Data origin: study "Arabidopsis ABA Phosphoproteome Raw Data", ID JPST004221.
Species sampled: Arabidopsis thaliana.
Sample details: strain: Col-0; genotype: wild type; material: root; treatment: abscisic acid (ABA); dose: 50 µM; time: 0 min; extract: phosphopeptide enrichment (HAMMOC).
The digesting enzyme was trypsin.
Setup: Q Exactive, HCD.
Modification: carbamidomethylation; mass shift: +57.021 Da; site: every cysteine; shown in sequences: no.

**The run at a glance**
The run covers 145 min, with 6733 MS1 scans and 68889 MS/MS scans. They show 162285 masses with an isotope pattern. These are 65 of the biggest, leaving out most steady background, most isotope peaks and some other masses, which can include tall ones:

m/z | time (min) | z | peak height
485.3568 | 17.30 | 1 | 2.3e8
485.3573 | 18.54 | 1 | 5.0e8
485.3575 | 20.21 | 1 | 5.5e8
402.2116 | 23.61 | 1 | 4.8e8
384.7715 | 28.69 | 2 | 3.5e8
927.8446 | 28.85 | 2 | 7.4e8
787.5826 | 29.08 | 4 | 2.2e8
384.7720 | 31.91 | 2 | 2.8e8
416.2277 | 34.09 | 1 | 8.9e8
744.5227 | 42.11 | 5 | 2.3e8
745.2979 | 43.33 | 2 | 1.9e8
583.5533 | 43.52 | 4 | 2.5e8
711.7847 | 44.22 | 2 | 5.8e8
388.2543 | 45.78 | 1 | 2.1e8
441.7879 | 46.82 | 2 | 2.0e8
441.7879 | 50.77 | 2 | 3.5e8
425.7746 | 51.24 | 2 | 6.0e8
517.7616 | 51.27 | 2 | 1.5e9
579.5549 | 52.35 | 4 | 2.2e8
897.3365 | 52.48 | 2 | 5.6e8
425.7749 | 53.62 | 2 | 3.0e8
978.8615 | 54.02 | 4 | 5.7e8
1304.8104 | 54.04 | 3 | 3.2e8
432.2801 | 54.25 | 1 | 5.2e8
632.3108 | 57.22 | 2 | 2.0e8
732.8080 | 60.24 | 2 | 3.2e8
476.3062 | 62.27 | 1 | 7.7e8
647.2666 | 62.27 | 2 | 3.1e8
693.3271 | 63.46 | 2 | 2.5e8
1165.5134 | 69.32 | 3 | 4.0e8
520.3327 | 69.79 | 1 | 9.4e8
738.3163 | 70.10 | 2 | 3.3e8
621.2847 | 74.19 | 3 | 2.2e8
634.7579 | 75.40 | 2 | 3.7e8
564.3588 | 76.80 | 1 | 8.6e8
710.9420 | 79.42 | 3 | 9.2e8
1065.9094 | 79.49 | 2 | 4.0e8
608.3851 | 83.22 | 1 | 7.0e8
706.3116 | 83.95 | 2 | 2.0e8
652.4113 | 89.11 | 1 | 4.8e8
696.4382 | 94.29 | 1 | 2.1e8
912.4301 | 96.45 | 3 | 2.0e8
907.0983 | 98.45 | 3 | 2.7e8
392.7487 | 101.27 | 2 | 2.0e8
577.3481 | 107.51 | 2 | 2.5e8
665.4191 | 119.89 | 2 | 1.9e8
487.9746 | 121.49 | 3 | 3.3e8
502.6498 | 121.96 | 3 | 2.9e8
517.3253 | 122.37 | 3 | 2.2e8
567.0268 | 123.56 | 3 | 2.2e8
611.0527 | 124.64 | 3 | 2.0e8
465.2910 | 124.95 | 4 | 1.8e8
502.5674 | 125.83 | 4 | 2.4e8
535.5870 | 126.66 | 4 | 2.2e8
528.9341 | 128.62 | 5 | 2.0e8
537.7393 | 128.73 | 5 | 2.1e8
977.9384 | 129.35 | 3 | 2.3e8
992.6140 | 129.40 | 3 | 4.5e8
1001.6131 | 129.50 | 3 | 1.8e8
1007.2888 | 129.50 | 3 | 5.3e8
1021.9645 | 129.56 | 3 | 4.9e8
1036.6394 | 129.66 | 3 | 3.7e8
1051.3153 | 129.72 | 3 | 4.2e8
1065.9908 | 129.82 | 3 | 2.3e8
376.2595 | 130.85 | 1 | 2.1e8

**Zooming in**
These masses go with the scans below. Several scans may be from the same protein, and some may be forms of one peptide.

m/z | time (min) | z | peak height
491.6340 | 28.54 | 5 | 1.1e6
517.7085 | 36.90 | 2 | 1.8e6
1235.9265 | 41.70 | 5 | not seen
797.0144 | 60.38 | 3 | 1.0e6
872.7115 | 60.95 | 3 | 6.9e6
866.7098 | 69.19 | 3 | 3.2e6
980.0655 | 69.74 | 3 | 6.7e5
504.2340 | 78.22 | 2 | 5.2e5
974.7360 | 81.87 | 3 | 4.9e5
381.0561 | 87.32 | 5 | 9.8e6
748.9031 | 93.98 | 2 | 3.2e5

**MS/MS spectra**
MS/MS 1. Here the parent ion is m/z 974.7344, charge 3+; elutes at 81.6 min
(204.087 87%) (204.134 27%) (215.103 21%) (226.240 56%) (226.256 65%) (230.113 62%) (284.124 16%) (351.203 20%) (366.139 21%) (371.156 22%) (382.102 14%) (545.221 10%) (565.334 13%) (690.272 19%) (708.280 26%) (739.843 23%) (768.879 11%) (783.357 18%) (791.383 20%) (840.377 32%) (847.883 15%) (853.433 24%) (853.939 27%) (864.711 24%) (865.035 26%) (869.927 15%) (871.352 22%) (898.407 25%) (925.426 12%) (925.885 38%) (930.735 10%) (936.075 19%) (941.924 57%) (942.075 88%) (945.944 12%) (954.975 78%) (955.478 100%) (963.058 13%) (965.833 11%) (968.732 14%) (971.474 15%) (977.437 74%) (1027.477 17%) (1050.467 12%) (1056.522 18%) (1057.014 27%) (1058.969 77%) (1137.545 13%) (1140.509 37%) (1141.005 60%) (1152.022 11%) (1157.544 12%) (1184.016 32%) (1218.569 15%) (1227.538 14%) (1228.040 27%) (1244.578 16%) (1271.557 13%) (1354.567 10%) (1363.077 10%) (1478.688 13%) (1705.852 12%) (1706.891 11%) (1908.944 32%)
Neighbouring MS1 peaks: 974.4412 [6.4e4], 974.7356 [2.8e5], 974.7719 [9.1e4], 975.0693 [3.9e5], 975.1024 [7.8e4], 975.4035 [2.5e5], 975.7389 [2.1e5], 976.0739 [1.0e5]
Interpreted peaks:
m/z 204.134: y2 +GK
m/z 351.203: y3 +F
m/z 565.334: y5 +TL
m/z 971.474: y8 +MQM[+15.9949]
m/z 1157.544: y10 +AD
m/z 1244.578: y11 +S
m/z 1478.688: y13 +PH
m/z 739.843: y13^2+
m/z 783.357: y14^2+ +S
m/z 847.883: y15^2+ +E
m/z 898.407: y16^2+ +T
m/z 941.924: y17^2+ +S
m/z 977.437: y18^2+ +A
m/z 1058.969: y19^2+ +Y
m/z 1140.509: y20^2+ +Y
m/z 1184.016: y21^2+ +S
m/z 1227.538: y22^2+ +S
m/z 1354.567: y24^2+ +S[+79.9663]S
m/z 215.103: b2 +VD
m/z 382.102: b3 +S[+79.9663]
m/z 1050.467: y19-17^2+
m/z 1152.022: y21-64^2+
m/z 1363.077: y25-98^2+
m/z 284.124: b3-98
m/z 371.156: b4-98
m/z 545.221: b6-98
m/z 708.280: b7-98
m/z 871.352: b8-98
m/z 942.075: prec-98^3+
m/z 968.732: prec-18^3+
m/z 1141.005: y20^2+ isotope
m/z 1228.040: y22^2+ isotope
Ranked matches:
1. VDS[+79.9663]SSSYYASTESPHSADMQM[+15.9949]TLFGK: 0.50
2. VDS[+79.9663]SSSYYASTESPHSADM[+15.9949]QMTLFGK: 0.45
Source protein: Phospholipase D beta 1 (PLDBETA1, P93733)

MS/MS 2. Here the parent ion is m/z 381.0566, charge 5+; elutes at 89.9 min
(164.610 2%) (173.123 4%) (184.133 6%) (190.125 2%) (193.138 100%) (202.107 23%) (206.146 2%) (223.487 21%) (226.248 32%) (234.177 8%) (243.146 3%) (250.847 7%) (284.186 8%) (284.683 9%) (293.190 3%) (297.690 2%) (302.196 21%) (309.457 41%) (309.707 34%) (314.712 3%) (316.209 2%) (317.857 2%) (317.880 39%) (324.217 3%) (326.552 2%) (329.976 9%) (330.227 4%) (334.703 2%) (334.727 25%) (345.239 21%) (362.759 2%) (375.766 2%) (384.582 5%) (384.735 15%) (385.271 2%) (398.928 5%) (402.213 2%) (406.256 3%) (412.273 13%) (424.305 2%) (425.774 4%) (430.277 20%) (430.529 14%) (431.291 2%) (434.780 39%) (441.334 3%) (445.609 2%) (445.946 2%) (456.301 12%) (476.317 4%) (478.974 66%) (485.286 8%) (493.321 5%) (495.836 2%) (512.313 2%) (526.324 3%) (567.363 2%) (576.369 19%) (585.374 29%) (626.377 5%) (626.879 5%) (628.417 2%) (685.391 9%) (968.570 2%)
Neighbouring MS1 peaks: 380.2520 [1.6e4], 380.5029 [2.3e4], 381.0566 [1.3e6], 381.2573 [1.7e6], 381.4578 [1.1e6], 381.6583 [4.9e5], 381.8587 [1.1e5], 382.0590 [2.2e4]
Interpreted peaks: none
Ranked matches: not identified

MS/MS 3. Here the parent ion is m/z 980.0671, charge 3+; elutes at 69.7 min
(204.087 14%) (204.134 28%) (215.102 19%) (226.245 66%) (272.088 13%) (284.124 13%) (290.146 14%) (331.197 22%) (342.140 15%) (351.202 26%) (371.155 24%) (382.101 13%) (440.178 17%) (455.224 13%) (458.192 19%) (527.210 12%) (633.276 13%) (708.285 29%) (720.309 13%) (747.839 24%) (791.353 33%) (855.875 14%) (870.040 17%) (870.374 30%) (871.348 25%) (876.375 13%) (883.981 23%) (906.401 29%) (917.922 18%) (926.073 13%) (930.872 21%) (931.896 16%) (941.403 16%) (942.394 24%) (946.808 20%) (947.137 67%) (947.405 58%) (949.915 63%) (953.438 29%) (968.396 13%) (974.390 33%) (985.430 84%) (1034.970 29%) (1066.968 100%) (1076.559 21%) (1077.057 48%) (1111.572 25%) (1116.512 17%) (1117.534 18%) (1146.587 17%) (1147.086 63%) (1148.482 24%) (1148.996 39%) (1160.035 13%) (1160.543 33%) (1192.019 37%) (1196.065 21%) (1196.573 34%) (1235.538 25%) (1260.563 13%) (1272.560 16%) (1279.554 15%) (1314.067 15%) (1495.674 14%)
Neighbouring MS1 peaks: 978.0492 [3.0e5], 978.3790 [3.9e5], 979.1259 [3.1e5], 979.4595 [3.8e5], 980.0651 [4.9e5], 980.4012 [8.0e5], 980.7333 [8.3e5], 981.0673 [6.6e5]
Interpreted peaks:
m/z 204.134: y2 +GK
m/z 351.202: y3 +F
m/z 1260.563: y11
m/z 747.839: y13^2+ +PH
m/z 791.353: y14^2+ +S
m/z 855.875: y15^2+ +E
m/z 906.401: y16^2+ +T
m/z 949.915: y17^2+ +S
m/z 985.430: y18^2+ +A
m/z 1066.968: y19^2+ +Y
m/z 1192.019: y21^2+ +SY
m/z 1235.538: y22^2+ +S
m/z 215.102: b2 +VD
m/z 382.101: b3 +S[+79.9663]
m/z 917.922: y17-64^2+
m/z 941.403: y17-17^2+
m/z 953.438: y18-64^2+
m/z 1034.970: y19-64^2+
m/z 284.124: b3-98
m/z 371.155: b4-98
m/z 458.192: b5-98
m/z 708.285: b7-98
m/z 871.348: b8-98
m/z 947.405: prec-98^3+
m/z 974.390: prec-17^3+
Ranked matches:
1. VDS[+79.9663]SSSYYASTESPHSADM[+15.9949]QM[+15.9949]TLFGK: 0.90
2. VDSS[+79.9663]SSYYASTESPHSADM[+15.9949]QM[+15.9949]TLFGK: 0.05
Source protein: Phospholipase D beta 1 (PLDBETA1, P93733)

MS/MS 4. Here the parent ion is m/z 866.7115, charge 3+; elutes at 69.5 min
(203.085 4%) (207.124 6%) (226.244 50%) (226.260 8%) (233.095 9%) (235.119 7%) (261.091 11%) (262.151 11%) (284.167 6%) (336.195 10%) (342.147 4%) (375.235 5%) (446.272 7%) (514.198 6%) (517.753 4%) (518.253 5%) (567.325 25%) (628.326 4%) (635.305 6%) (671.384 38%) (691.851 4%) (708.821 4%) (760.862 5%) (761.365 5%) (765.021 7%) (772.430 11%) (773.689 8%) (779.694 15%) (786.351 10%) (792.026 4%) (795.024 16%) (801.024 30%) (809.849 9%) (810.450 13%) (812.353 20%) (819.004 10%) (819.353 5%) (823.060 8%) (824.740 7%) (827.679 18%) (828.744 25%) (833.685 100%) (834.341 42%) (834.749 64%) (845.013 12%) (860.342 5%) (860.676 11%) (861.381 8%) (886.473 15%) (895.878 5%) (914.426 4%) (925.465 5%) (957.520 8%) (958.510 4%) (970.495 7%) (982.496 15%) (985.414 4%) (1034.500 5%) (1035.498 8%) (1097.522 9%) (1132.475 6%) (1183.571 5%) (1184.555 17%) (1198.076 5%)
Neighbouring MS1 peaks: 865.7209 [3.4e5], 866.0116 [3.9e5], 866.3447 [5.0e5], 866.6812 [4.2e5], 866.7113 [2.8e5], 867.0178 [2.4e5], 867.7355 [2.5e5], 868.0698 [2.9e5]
Interpreted peaks:
m/z 262.151: y2 +SR
m/z 375.235: y3 +L
m/z 446.272: y4 +A
m/z 671.384: y6 +PQ
m/z 336.195: y6^2+
m/z 772.430: y7 +T
m/z 886.473: y8 +N
m/z 957.520: y9 +A
m/z 628.326: y12^2+ +PSN
m/z 261.091: b2 +EM
m/z 342.147: b3-18
m/z 514.198: b5-18
m/z 233.095: a2
Ranked matches:
1. EMVDGIDNSGTGS[+79.9663]PSNANTPQALSR: 0.70
2. EMVDGIDNS[+79.9663]GTGSPSNANTPQALSR: 0.10
3. EMVDGIDNSGT[+79.9663]GSPSNANTPQALSR: 0.05
Source protein: Phospholipase D beta 1 (PLDBETA1, P93733)

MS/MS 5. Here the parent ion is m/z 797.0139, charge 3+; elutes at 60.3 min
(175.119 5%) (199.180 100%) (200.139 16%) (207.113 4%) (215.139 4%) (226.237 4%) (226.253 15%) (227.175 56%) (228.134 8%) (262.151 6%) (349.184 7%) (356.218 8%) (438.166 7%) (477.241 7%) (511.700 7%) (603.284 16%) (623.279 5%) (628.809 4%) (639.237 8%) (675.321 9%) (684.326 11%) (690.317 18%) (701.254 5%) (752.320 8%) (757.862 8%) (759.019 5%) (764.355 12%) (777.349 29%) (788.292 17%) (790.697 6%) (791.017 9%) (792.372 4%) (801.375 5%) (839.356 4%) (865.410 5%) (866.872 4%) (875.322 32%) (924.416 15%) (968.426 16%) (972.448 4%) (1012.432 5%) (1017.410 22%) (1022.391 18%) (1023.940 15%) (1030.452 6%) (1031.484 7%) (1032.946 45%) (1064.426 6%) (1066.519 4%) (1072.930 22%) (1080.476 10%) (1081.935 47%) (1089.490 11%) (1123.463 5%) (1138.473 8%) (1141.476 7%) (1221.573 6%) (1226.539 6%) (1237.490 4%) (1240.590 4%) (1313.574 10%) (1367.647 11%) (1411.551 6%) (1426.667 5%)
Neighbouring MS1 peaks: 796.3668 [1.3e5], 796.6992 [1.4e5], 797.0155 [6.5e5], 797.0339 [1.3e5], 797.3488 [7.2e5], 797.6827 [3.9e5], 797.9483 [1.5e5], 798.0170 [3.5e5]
Interpreted peaks:
m/z 175.119: y1 +R
m/z 262.151: y2 +S
m/z 349.184: y3 +S
m/z 477.241: y4 +Q
m/z 701.254: y6 +GS[+79.9663]
m/z 788.292: y7 +S
m/z 875.322: y8 +S
m/z 438.166: y8^2+
m/z 1022.391: y9 +F
m/z 511.700: y9^2+
m/z 1237.490: y11 +SQ
m/z 1411.551: y13 +SS
m/z 866.872: y16^2+ +AHL
m/z 1017.410: y19^2+ +GED
m/z 1081.935: y20^2+ +E
m/z 1138.473: y21^2+ +L
m/z 227.175: b2 +LL
m/z 356.218: b3 +E
m/z 865.410: b8
m/z 1367.647: b13
m/z 684.326: b13^2+
m/z 757.862: b14^2+ +F
m/z 801.375: b15^2+ +S
m/z 603.284: y6-98
m/z 690.317: y7-98
m/z 777.349: y8-98
m/z 924.416: y9-98
m/z 1226.539: y12-98
m/z 1313.574: y13-98
m/z 1426.667: y14-98
m/z 968.426: y19-98^2+
m/z 1032.946: y20-98^2+
m/z 1072.930: y20-18^2+
m/z 1089.490: y21-98^2+
m/z 1221.573: b12-18
m/z 675.321: b13-18^2+
m/z 792.372: b15-18^2+
m/z 199.180: a2
m/z 764.355: prec-98^3+
m/z 791.017: prec-18^3+
Ranked matches:
1. LLEGEDAHLSSSQFSSGS[+79.9663]QSSR: 0.98
Source protein: Keratin, type I cytoskeletal 14 (KRT14, P02533, Homo sapiens) (or a close relative), a common contaminant

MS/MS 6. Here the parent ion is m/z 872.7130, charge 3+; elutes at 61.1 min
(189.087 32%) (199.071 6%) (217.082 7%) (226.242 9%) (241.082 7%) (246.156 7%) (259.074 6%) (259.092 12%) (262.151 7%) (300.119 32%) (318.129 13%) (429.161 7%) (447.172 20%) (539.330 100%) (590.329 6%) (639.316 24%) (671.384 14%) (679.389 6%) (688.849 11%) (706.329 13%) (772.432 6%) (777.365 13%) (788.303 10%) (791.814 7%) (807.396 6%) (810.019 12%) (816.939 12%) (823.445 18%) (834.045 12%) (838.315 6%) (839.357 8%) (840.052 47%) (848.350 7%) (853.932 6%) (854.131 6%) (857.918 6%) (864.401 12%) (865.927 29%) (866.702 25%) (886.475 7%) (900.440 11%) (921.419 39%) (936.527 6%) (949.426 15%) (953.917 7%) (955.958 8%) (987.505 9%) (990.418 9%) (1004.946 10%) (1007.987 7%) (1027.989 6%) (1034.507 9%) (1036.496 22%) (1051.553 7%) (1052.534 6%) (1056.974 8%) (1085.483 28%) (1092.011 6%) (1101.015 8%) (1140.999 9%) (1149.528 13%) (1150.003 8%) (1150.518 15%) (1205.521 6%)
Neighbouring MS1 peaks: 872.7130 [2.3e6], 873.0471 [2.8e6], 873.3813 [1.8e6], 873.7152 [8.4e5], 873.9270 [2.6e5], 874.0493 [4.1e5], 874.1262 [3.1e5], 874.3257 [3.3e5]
Interpreted peaks:
m/z 262.151: y2 +SR
m/z 671.384: y6
m/z 772.432: y7 +T
m/z 886.475: y8 +N
m/z 259.074: b2-18
Ranked matches:
1. EM[+15.9949]VDGIDNSGTGS[+79.9663]PSNANTPQALSR as its M+2 isotope: 0.40
2. EM[+15.9949]VDGIDNSGTGSPS[+79.9663]NANTPQALSR as its M+2 isotope: 0.10
3. EM[+15.9949]VDGIDNS[+79.9663]GTGSPSNANTPQALSR as its M+2 isotope: 0.05
Source protein: Phospholipase D beta 1 (PLDBETA1, P93733), if the peptide is right

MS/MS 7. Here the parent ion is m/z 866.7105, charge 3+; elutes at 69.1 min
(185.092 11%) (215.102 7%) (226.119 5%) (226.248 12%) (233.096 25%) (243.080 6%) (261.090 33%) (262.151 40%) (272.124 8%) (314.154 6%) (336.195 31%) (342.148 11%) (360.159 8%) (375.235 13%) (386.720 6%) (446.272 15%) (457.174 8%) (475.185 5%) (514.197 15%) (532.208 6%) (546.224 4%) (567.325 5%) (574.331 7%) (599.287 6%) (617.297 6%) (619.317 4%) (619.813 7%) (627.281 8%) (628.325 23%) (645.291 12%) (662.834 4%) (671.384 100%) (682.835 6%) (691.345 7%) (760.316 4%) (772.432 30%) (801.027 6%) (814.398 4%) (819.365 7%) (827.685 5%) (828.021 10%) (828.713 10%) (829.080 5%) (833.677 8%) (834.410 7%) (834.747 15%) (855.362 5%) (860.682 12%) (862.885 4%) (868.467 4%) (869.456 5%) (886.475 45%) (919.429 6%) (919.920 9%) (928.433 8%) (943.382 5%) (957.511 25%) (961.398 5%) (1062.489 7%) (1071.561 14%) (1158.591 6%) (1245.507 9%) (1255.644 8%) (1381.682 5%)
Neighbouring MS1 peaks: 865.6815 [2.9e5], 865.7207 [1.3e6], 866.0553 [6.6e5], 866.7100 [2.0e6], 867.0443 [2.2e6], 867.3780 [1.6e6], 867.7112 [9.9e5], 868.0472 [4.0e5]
Interpreted peaks:
m/z 262.151: y2 +SR
m/z 375.235: y3 +L
m/z 446.272: y4 +A
m/z 574.331: y5 +Q
m/z 671.384: y6 +P
m/z 336.195: y6^2+
m/z 772.432: y7 +T
m/z 386.720: y7^2+
m/z 886.475: y8 +N
m/z 957.511: y9 +A
m/z 1071.561: y10 +N
m/z 1158.591: y11 +S
m/z 1255.644: y12 +P
m/z 628.325: y12^2+
m/z 819.365: y16^2+
m/z 862.885: y17^2+ +S
m/z 261.090: b2 +EM
m/z 360.159: b3 +V
m/z 475.185: b4 +D
m/z 532.208: b5 +G
m/z 645.291: b6 +I
m/z 760.316: b7 +D
m/z 961.398: b9 +NS
m/z 868.467: y8-18
m/z 869.456: y8-17
m/z 619.317: y12-18^2+
m/z 619.813: y12-17^2+
m/z 662.834: y13-98^2+
m/z 1381.682: y14-98
m/z 691.345: y14-98^2+
m/z 928.433: y19-98^2+
m/z 243.080: b2-18
m/z 342.148: b3-18
m/z 457.174: b4-18
m/z 514.197: b5-18
m/z 627.281: b6-18
m/z 943.382: b9-18
m/z 1245.507: b13-98
m/z 233.096: a2
m/z 617.297: a6
m/z 185.092: PS internal
m/z 215.102: VD internal
m/z 226.119: PQ internal
m/z 272.124: VDG internal
Ranked matches:
1. EMVDGIDNSGTGS[+79.9663]PSNANTPQALSR: 0.99
Source protein: Phospholipase D beta 1 (PLDBETA1, P93733)

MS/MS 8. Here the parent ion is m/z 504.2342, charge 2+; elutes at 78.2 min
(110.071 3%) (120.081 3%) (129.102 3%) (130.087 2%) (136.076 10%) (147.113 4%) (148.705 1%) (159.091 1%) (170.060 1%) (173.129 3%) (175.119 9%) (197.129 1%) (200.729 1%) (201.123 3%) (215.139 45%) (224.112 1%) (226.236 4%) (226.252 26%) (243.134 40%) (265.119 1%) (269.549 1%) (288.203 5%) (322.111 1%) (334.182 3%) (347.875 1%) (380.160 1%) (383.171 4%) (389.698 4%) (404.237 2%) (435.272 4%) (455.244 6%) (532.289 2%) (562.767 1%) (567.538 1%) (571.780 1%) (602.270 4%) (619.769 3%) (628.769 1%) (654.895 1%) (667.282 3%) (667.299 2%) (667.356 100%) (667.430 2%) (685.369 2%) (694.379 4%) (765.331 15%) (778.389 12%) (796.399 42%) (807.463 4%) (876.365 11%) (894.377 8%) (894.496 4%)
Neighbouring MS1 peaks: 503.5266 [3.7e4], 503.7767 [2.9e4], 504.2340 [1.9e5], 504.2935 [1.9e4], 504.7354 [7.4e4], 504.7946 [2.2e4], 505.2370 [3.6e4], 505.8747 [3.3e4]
Interpreted peaks:
m/z 175.119: y1 +R
m/z 288.203: y2 +L
m/z 435.272: y3 +F
m/z 602.270: y4 +S[+79.9663]
m/z 765.331: y5 +Y
m/z 383.171: y5^2+
m/z 894.377: y6 +E
m/z 243.134: b2 +IE
m/z 667.356: y5-98
m/z 334.182: y5-98^2+
m/z 796.399: y6-98
m/z 876.365: y6-18
m/z 215.139: a2
m/z 455.244: prec-98^2+
m/z 120.081: immonium F
m/z 136.076: immonium Y
Ranked matches:
1. IEYS[+79.9663]FLR: 0.99
Source protein: Probable receptor-like protein kinase At5g20050 (At5g20050, Q94C25)

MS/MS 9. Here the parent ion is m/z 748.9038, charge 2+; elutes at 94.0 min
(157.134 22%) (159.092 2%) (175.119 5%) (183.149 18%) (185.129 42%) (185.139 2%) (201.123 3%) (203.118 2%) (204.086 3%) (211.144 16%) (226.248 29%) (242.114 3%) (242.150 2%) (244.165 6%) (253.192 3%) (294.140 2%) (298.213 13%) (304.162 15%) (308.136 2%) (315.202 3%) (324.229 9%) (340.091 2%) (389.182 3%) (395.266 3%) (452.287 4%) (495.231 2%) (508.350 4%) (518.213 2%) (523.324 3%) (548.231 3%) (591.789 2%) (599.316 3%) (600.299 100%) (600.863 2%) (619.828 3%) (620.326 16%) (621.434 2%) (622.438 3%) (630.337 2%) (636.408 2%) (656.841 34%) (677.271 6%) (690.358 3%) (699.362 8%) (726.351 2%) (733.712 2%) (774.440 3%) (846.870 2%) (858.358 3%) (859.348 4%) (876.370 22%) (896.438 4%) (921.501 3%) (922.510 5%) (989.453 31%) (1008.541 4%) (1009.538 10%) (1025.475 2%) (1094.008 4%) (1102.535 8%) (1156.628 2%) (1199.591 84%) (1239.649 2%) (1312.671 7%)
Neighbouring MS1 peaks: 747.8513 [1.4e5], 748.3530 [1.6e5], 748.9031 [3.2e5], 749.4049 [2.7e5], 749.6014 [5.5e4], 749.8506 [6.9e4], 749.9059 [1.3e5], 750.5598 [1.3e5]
Interpreted peaks:
m/z 175.119: y1 +R
m/z 304.162: y2 +E
m/z 548.231: y4 +ED
m/z 677.271: y5 +E
m/z 876.370: y7 +QA
m/z 989.453: y8 +L
m/z 495.231: y8^2+
m/z 1102.535: y9 +I
m/z 1199.591: y10 +P
m/z 600.299: y10^2+
m/z 1312.671: y11 +L
m/z 656.841: y11^2+
m/z 185.129: b2 +AI
m/z 298.213: b3 +L
m/z 395.266: b4 +P
m/z 508.350: b5 +I
m/z 621.434: b6 +L
m/z 858.358: y7-18
m/z 859.348: y7-17
m/z 591.789: y10-17^2+
m/z 157.134: a2
m/z 183.149: LP-28 internal
m/z 211.144: LP internal
m/z 242.150: LQ internal
m/z 324.229: ILP internal
m/z 452.287: PILQ internal
m/z 523.324: PILQA internal
Ranked matches:
1. AILPILQAEEDER: 0.99
Source protein: NADH dehydrogenase [ubiquinone] 1 alpha subcomplex subunit 13-B (At2g33220, O49313)

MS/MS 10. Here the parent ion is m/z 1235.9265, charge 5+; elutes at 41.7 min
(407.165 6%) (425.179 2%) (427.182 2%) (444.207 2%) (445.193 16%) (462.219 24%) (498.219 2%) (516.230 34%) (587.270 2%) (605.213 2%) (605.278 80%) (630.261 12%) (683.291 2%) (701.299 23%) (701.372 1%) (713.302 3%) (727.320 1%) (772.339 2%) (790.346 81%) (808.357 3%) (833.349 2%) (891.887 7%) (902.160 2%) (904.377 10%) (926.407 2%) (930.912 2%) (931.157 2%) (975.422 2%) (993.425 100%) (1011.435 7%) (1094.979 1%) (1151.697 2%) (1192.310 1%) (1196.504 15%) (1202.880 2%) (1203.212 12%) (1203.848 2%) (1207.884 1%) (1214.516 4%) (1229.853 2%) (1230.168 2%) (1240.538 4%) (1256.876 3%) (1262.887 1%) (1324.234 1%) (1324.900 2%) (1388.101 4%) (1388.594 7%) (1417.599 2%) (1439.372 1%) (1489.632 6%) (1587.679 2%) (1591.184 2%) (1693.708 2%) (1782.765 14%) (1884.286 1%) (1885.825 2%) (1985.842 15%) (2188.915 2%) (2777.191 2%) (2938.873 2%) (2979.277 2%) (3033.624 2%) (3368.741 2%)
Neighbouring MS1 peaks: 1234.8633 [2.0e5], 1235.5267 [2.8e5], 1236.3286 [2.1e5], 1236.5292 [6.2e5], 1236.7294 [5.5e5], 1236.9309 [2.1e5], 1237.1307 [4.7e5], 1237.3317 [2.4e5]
Interpreted peaks: none
Ranked matches: no confident match

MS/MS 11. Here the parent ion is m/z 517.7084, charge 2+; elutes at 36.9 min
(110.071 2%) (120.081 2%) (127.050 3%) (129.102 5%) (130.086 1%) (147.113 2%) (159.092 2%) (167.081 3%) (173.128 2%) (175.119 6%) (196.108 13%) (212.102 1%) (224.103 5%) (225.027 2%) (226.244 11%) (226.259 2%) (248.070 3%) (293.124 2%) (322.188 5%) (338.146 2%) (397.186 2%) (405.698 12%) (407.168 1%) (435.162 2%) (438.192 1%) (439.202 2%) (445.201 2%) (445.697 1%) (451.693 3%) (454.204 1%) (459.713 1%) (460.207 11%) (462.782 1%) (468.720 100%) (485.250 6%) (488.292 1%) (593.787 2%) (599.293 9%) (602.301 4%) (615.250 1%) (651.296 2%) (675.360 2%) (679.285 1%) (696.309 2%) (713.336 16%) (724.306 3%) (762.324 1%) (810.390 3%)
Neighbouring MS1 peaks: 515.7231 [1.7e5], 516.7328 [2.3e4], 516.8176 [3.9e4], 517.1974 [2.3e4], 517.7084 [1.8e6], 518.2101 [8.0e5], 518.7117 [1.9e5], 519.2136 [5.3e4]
Interpreted peaks:
m/z 175.119: y1 +R
m/z 322.188: y2 +F
m/z 485.250: y3 +Y
m/z 599.293: y4 +N
m/z 713.336: y5 +N
m/z 810.390: y6 +P
m/z 405.698: y6^2+
m/z 225.027: b2 +GS[+79.9663]
m/z 696.309: y5-17
m/z 397.186: y6-17^2+
m/z 127.050: b2-98
m/z 224.103: b3-98
m/z 338.146: b4-98
m/z 615.250: b6-98
m/z 762.324: b7-98
m/z 468.720: prec-98^2+
m/z 212.102: PN internal
m/z 120.081: immonium F
Ranked matches:
1. GS[+79.9663]PNNYFR: 0.99
Source protein: Protein SPIRAL1-like 3 (SP1L3, Q9S7P8)

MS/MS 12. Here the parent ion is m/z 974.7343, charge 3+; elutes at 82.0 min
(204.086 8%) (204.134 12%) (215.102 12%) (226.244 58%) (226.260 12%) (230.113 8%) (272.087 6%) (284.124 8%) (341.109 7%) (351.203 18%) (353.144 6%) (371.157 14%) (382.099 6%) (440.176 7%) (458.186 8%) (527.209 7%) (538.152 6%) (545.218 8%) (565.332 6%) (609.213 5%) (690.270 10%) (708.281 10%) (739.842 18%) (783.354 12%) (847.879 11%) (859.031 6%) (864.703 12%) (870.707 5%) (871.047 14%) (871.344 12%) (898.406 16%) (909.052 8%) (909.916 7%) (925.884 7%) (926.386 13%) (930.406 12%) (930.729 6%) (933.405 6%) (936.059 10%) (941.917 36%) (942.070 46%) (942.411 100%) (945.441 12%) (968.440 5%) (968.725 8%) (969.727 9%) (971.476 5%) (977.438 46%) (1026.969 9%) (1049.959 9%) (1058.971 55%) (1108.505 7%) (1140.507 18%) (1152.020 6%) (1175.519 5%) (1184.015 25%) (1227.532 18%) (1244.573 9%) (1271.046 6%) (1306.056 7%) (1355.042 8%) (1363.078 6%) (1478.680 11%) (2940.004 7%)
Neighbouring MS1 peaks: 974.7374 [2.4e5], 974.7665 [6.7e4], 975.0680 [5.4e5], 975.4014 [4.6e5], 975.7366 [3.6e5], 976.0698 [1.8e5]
Against scan 3, the neutral mass is about 16.00 Da lighter. Shared peaks include that scan's b2, b3, y2 and y3. Moved by the same mass, divided by the ion's charge: scan 3's y11 to 1244.573, y13^2+ to 739.842, y14^2+ to 783.354, y15^2+ to 847.879, y16^2+ to 898.406.
Interpreted peaks:
m/z 204.134: y2 +GK
m/z 351.203: y3 +F
m/z 565.332: y5 +TL
m/z 971.476: y8 +MQM[+15.9949]
m/z 1244.573: y11 +SAD
m/z 1478.680: y13 +PH
m/z 739.842: y13^2+
m/z 783.354: y14^2+ +S
m/z 847.879: y15^2+ +E
m/z 898.406: y16^2+ +T
m/z 941.917: y17^2+ +S
m/z 977.438: y18^2+ +A
m/z 1058.971: y19^2+ +Y
m/z 1140.507: y20^2+ +Y
m/z 1184.015: y21^2+ +S
m/z 1227.532: y22^2+ +S
m/z 1271.046: y23^2+ +S
m/z 215.102: b2 +VD
m/z 382.099: b3 +S[+79.9663]
m/z 909.916: y17-64^2+
m/z 933.405: y17-17^2+
m/z 945.441: y18-64^2+
m/z 968.440: y18-18^2+
m/z 1026.969: y19-64^2+
m/z 1049.959: y19-18^2+
m/z 1108.505: y20-64^2+
m/z 1152.020: y21-64^2+
m/z 1175.519: y21-17^2+
m/z 1363.078: y25-98^2+
m/z 284.124: b3-98
m/z 371.157: b4-98
m/z 458.186: b5-98
m/z 538.152: b5-18
m/z 545.218: b6-98
m/z 708.281: b7-98
m/z 871.344: b8-98
m/z 942.070: prec-98^3+
m/z 968.725: prec-18^3+
m/z 942.411: prec-98^3+ isotope
Ranked matches:
1. VDS[+79.9663]SSSYYASTESPHSADMQM[+15.9949]TLFGK: 0.55
2. VDS[+79.9663]SSSYYASTESPHSADM[+15.9949]QMTLFGK: 0.45
Source protein: Phospholipase D beta 1 (PLDBETA1, P93733)

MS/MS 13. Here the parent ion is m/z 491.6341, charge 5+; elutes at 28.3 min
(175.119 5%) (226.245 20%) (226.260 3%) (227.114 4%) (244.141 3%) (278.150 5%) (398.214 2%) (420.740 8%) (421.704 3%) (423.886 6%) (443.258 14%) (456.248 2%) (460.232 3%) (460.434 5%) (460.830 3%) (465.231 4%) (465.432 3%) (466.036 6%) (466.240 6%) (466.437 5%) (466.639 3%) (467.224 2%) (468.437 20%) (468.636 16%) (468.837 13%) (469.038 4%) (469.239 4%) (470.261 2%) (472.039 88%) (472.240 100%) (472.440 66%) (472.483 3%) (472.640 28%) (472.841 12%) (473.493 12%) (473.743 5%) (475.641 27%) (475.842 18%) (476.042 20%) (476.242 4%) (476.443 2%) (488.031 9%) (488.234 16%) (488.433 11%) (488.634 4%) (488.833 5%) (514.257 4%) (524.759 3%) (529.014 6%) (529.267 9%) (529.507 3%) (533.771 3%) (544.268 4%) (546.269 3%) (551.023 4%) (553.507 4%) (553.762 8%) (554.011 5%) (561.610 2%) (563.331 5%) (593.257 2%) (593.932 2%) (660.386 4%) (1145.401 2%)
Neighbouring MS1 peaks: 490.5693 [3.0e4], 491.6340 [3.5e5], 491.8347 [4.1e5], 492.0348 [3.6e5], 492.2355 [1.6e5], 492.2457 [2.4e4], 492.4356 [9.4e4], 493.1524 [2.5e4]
Interpreted peaks:
m/z 175.119: y1 +R
m/z 467.224: y3 +YE
m/z 593.257: y10^2+
m/z 244.141: b2 +SR
m/z 398.214: b4 +PG
m/z 465.231: b8^2+
m/z 423.886: b11^3+ +PSR
m/z 544.268: y10-98^2+
m/z 227.114: b2-17
m/z 472.039: prec-98^5+
m/z 488.031: prec-18^5+
m/z 488.234: prec-17^5+
m/z 472.240: prec-98^5+ isotope
m/z 472.440: prec-98^5+ 2nd isotope
m/z 472.640: prec-98^5+ 3rd isotope
m/z 488.433: prec-17^5+ isotope
m/z 488.634: prec-17^5+ 2nd isotope
m/z 488.833: prec-17^5+ 3rd isotope
Ranked matches:
1. SRPGPYDRPSRPGGRPSS[+79.9663]YER: 0.60
2. SRPGPYDRPSRPGGRPS[+79.9663]SYER: 0.30
Source protein: Glycine-rich RNA-binding protein RZ1B (RZ1B, O22703)

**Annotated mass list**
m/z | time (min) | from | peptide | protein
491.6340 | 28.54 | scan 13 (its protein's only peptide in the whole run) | SRPGPYDRPSRPGGRPSS[+79.9663]YER (site uncertain) | RZ1B (rests on one peptide)
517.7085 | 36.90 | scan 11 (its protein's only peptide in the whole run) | GS[+79.9663]PNNYFR | SP1L3 (rests on one peptide)
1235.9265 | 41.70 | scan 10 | no label | -
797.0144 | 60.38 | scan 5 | LLEGEDAHLSSSQFSSGS[+79.9663]QSSR | KRT14 of Homo sapiens (or a close relative), a contaminant
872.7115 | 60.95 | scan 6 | EM[+15.9949]VDGIDNSGTGS[+79.9663]PSNANTPQALSR as its M+2 isotope (only a guess) | PLDBETA1, if the peptide is right
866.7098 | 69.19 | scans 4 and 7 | EMVDGIDNSGTGS[+79.9663]PSNANTPQALSR | PLDBETA1
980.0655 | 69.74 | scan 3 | VDS[+79.9663]SSSYYASTESPHSADM[+15.9949]QM[+15.9949]TLFGK (site uncertain) | PLDBETA1
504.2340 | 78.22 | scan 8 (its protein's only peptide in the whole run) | IEYS[+79.9663]FLR | At5g20050 (rests on one peptide)
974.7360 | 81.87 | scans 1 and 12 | VDS[+79.9663]SSSYYASTESPHSADMQM[+15.9949]TLFGK (site uncertain) | PLDBETA1
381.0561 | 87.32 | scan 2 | no label | -
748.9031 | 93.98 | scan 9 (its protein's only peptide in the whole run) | AILPILQAEEDER | At2g33220 (rests on one peptide)

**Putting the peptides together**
- Scans 1, 3, 4, 7 and 12: 2 peptides of Phospholipase D beta 1 (PLDBETA1, P93733). These scans cover residues 238-263 and 900-924 of its 1083 residues. Scan 6 may belong here too.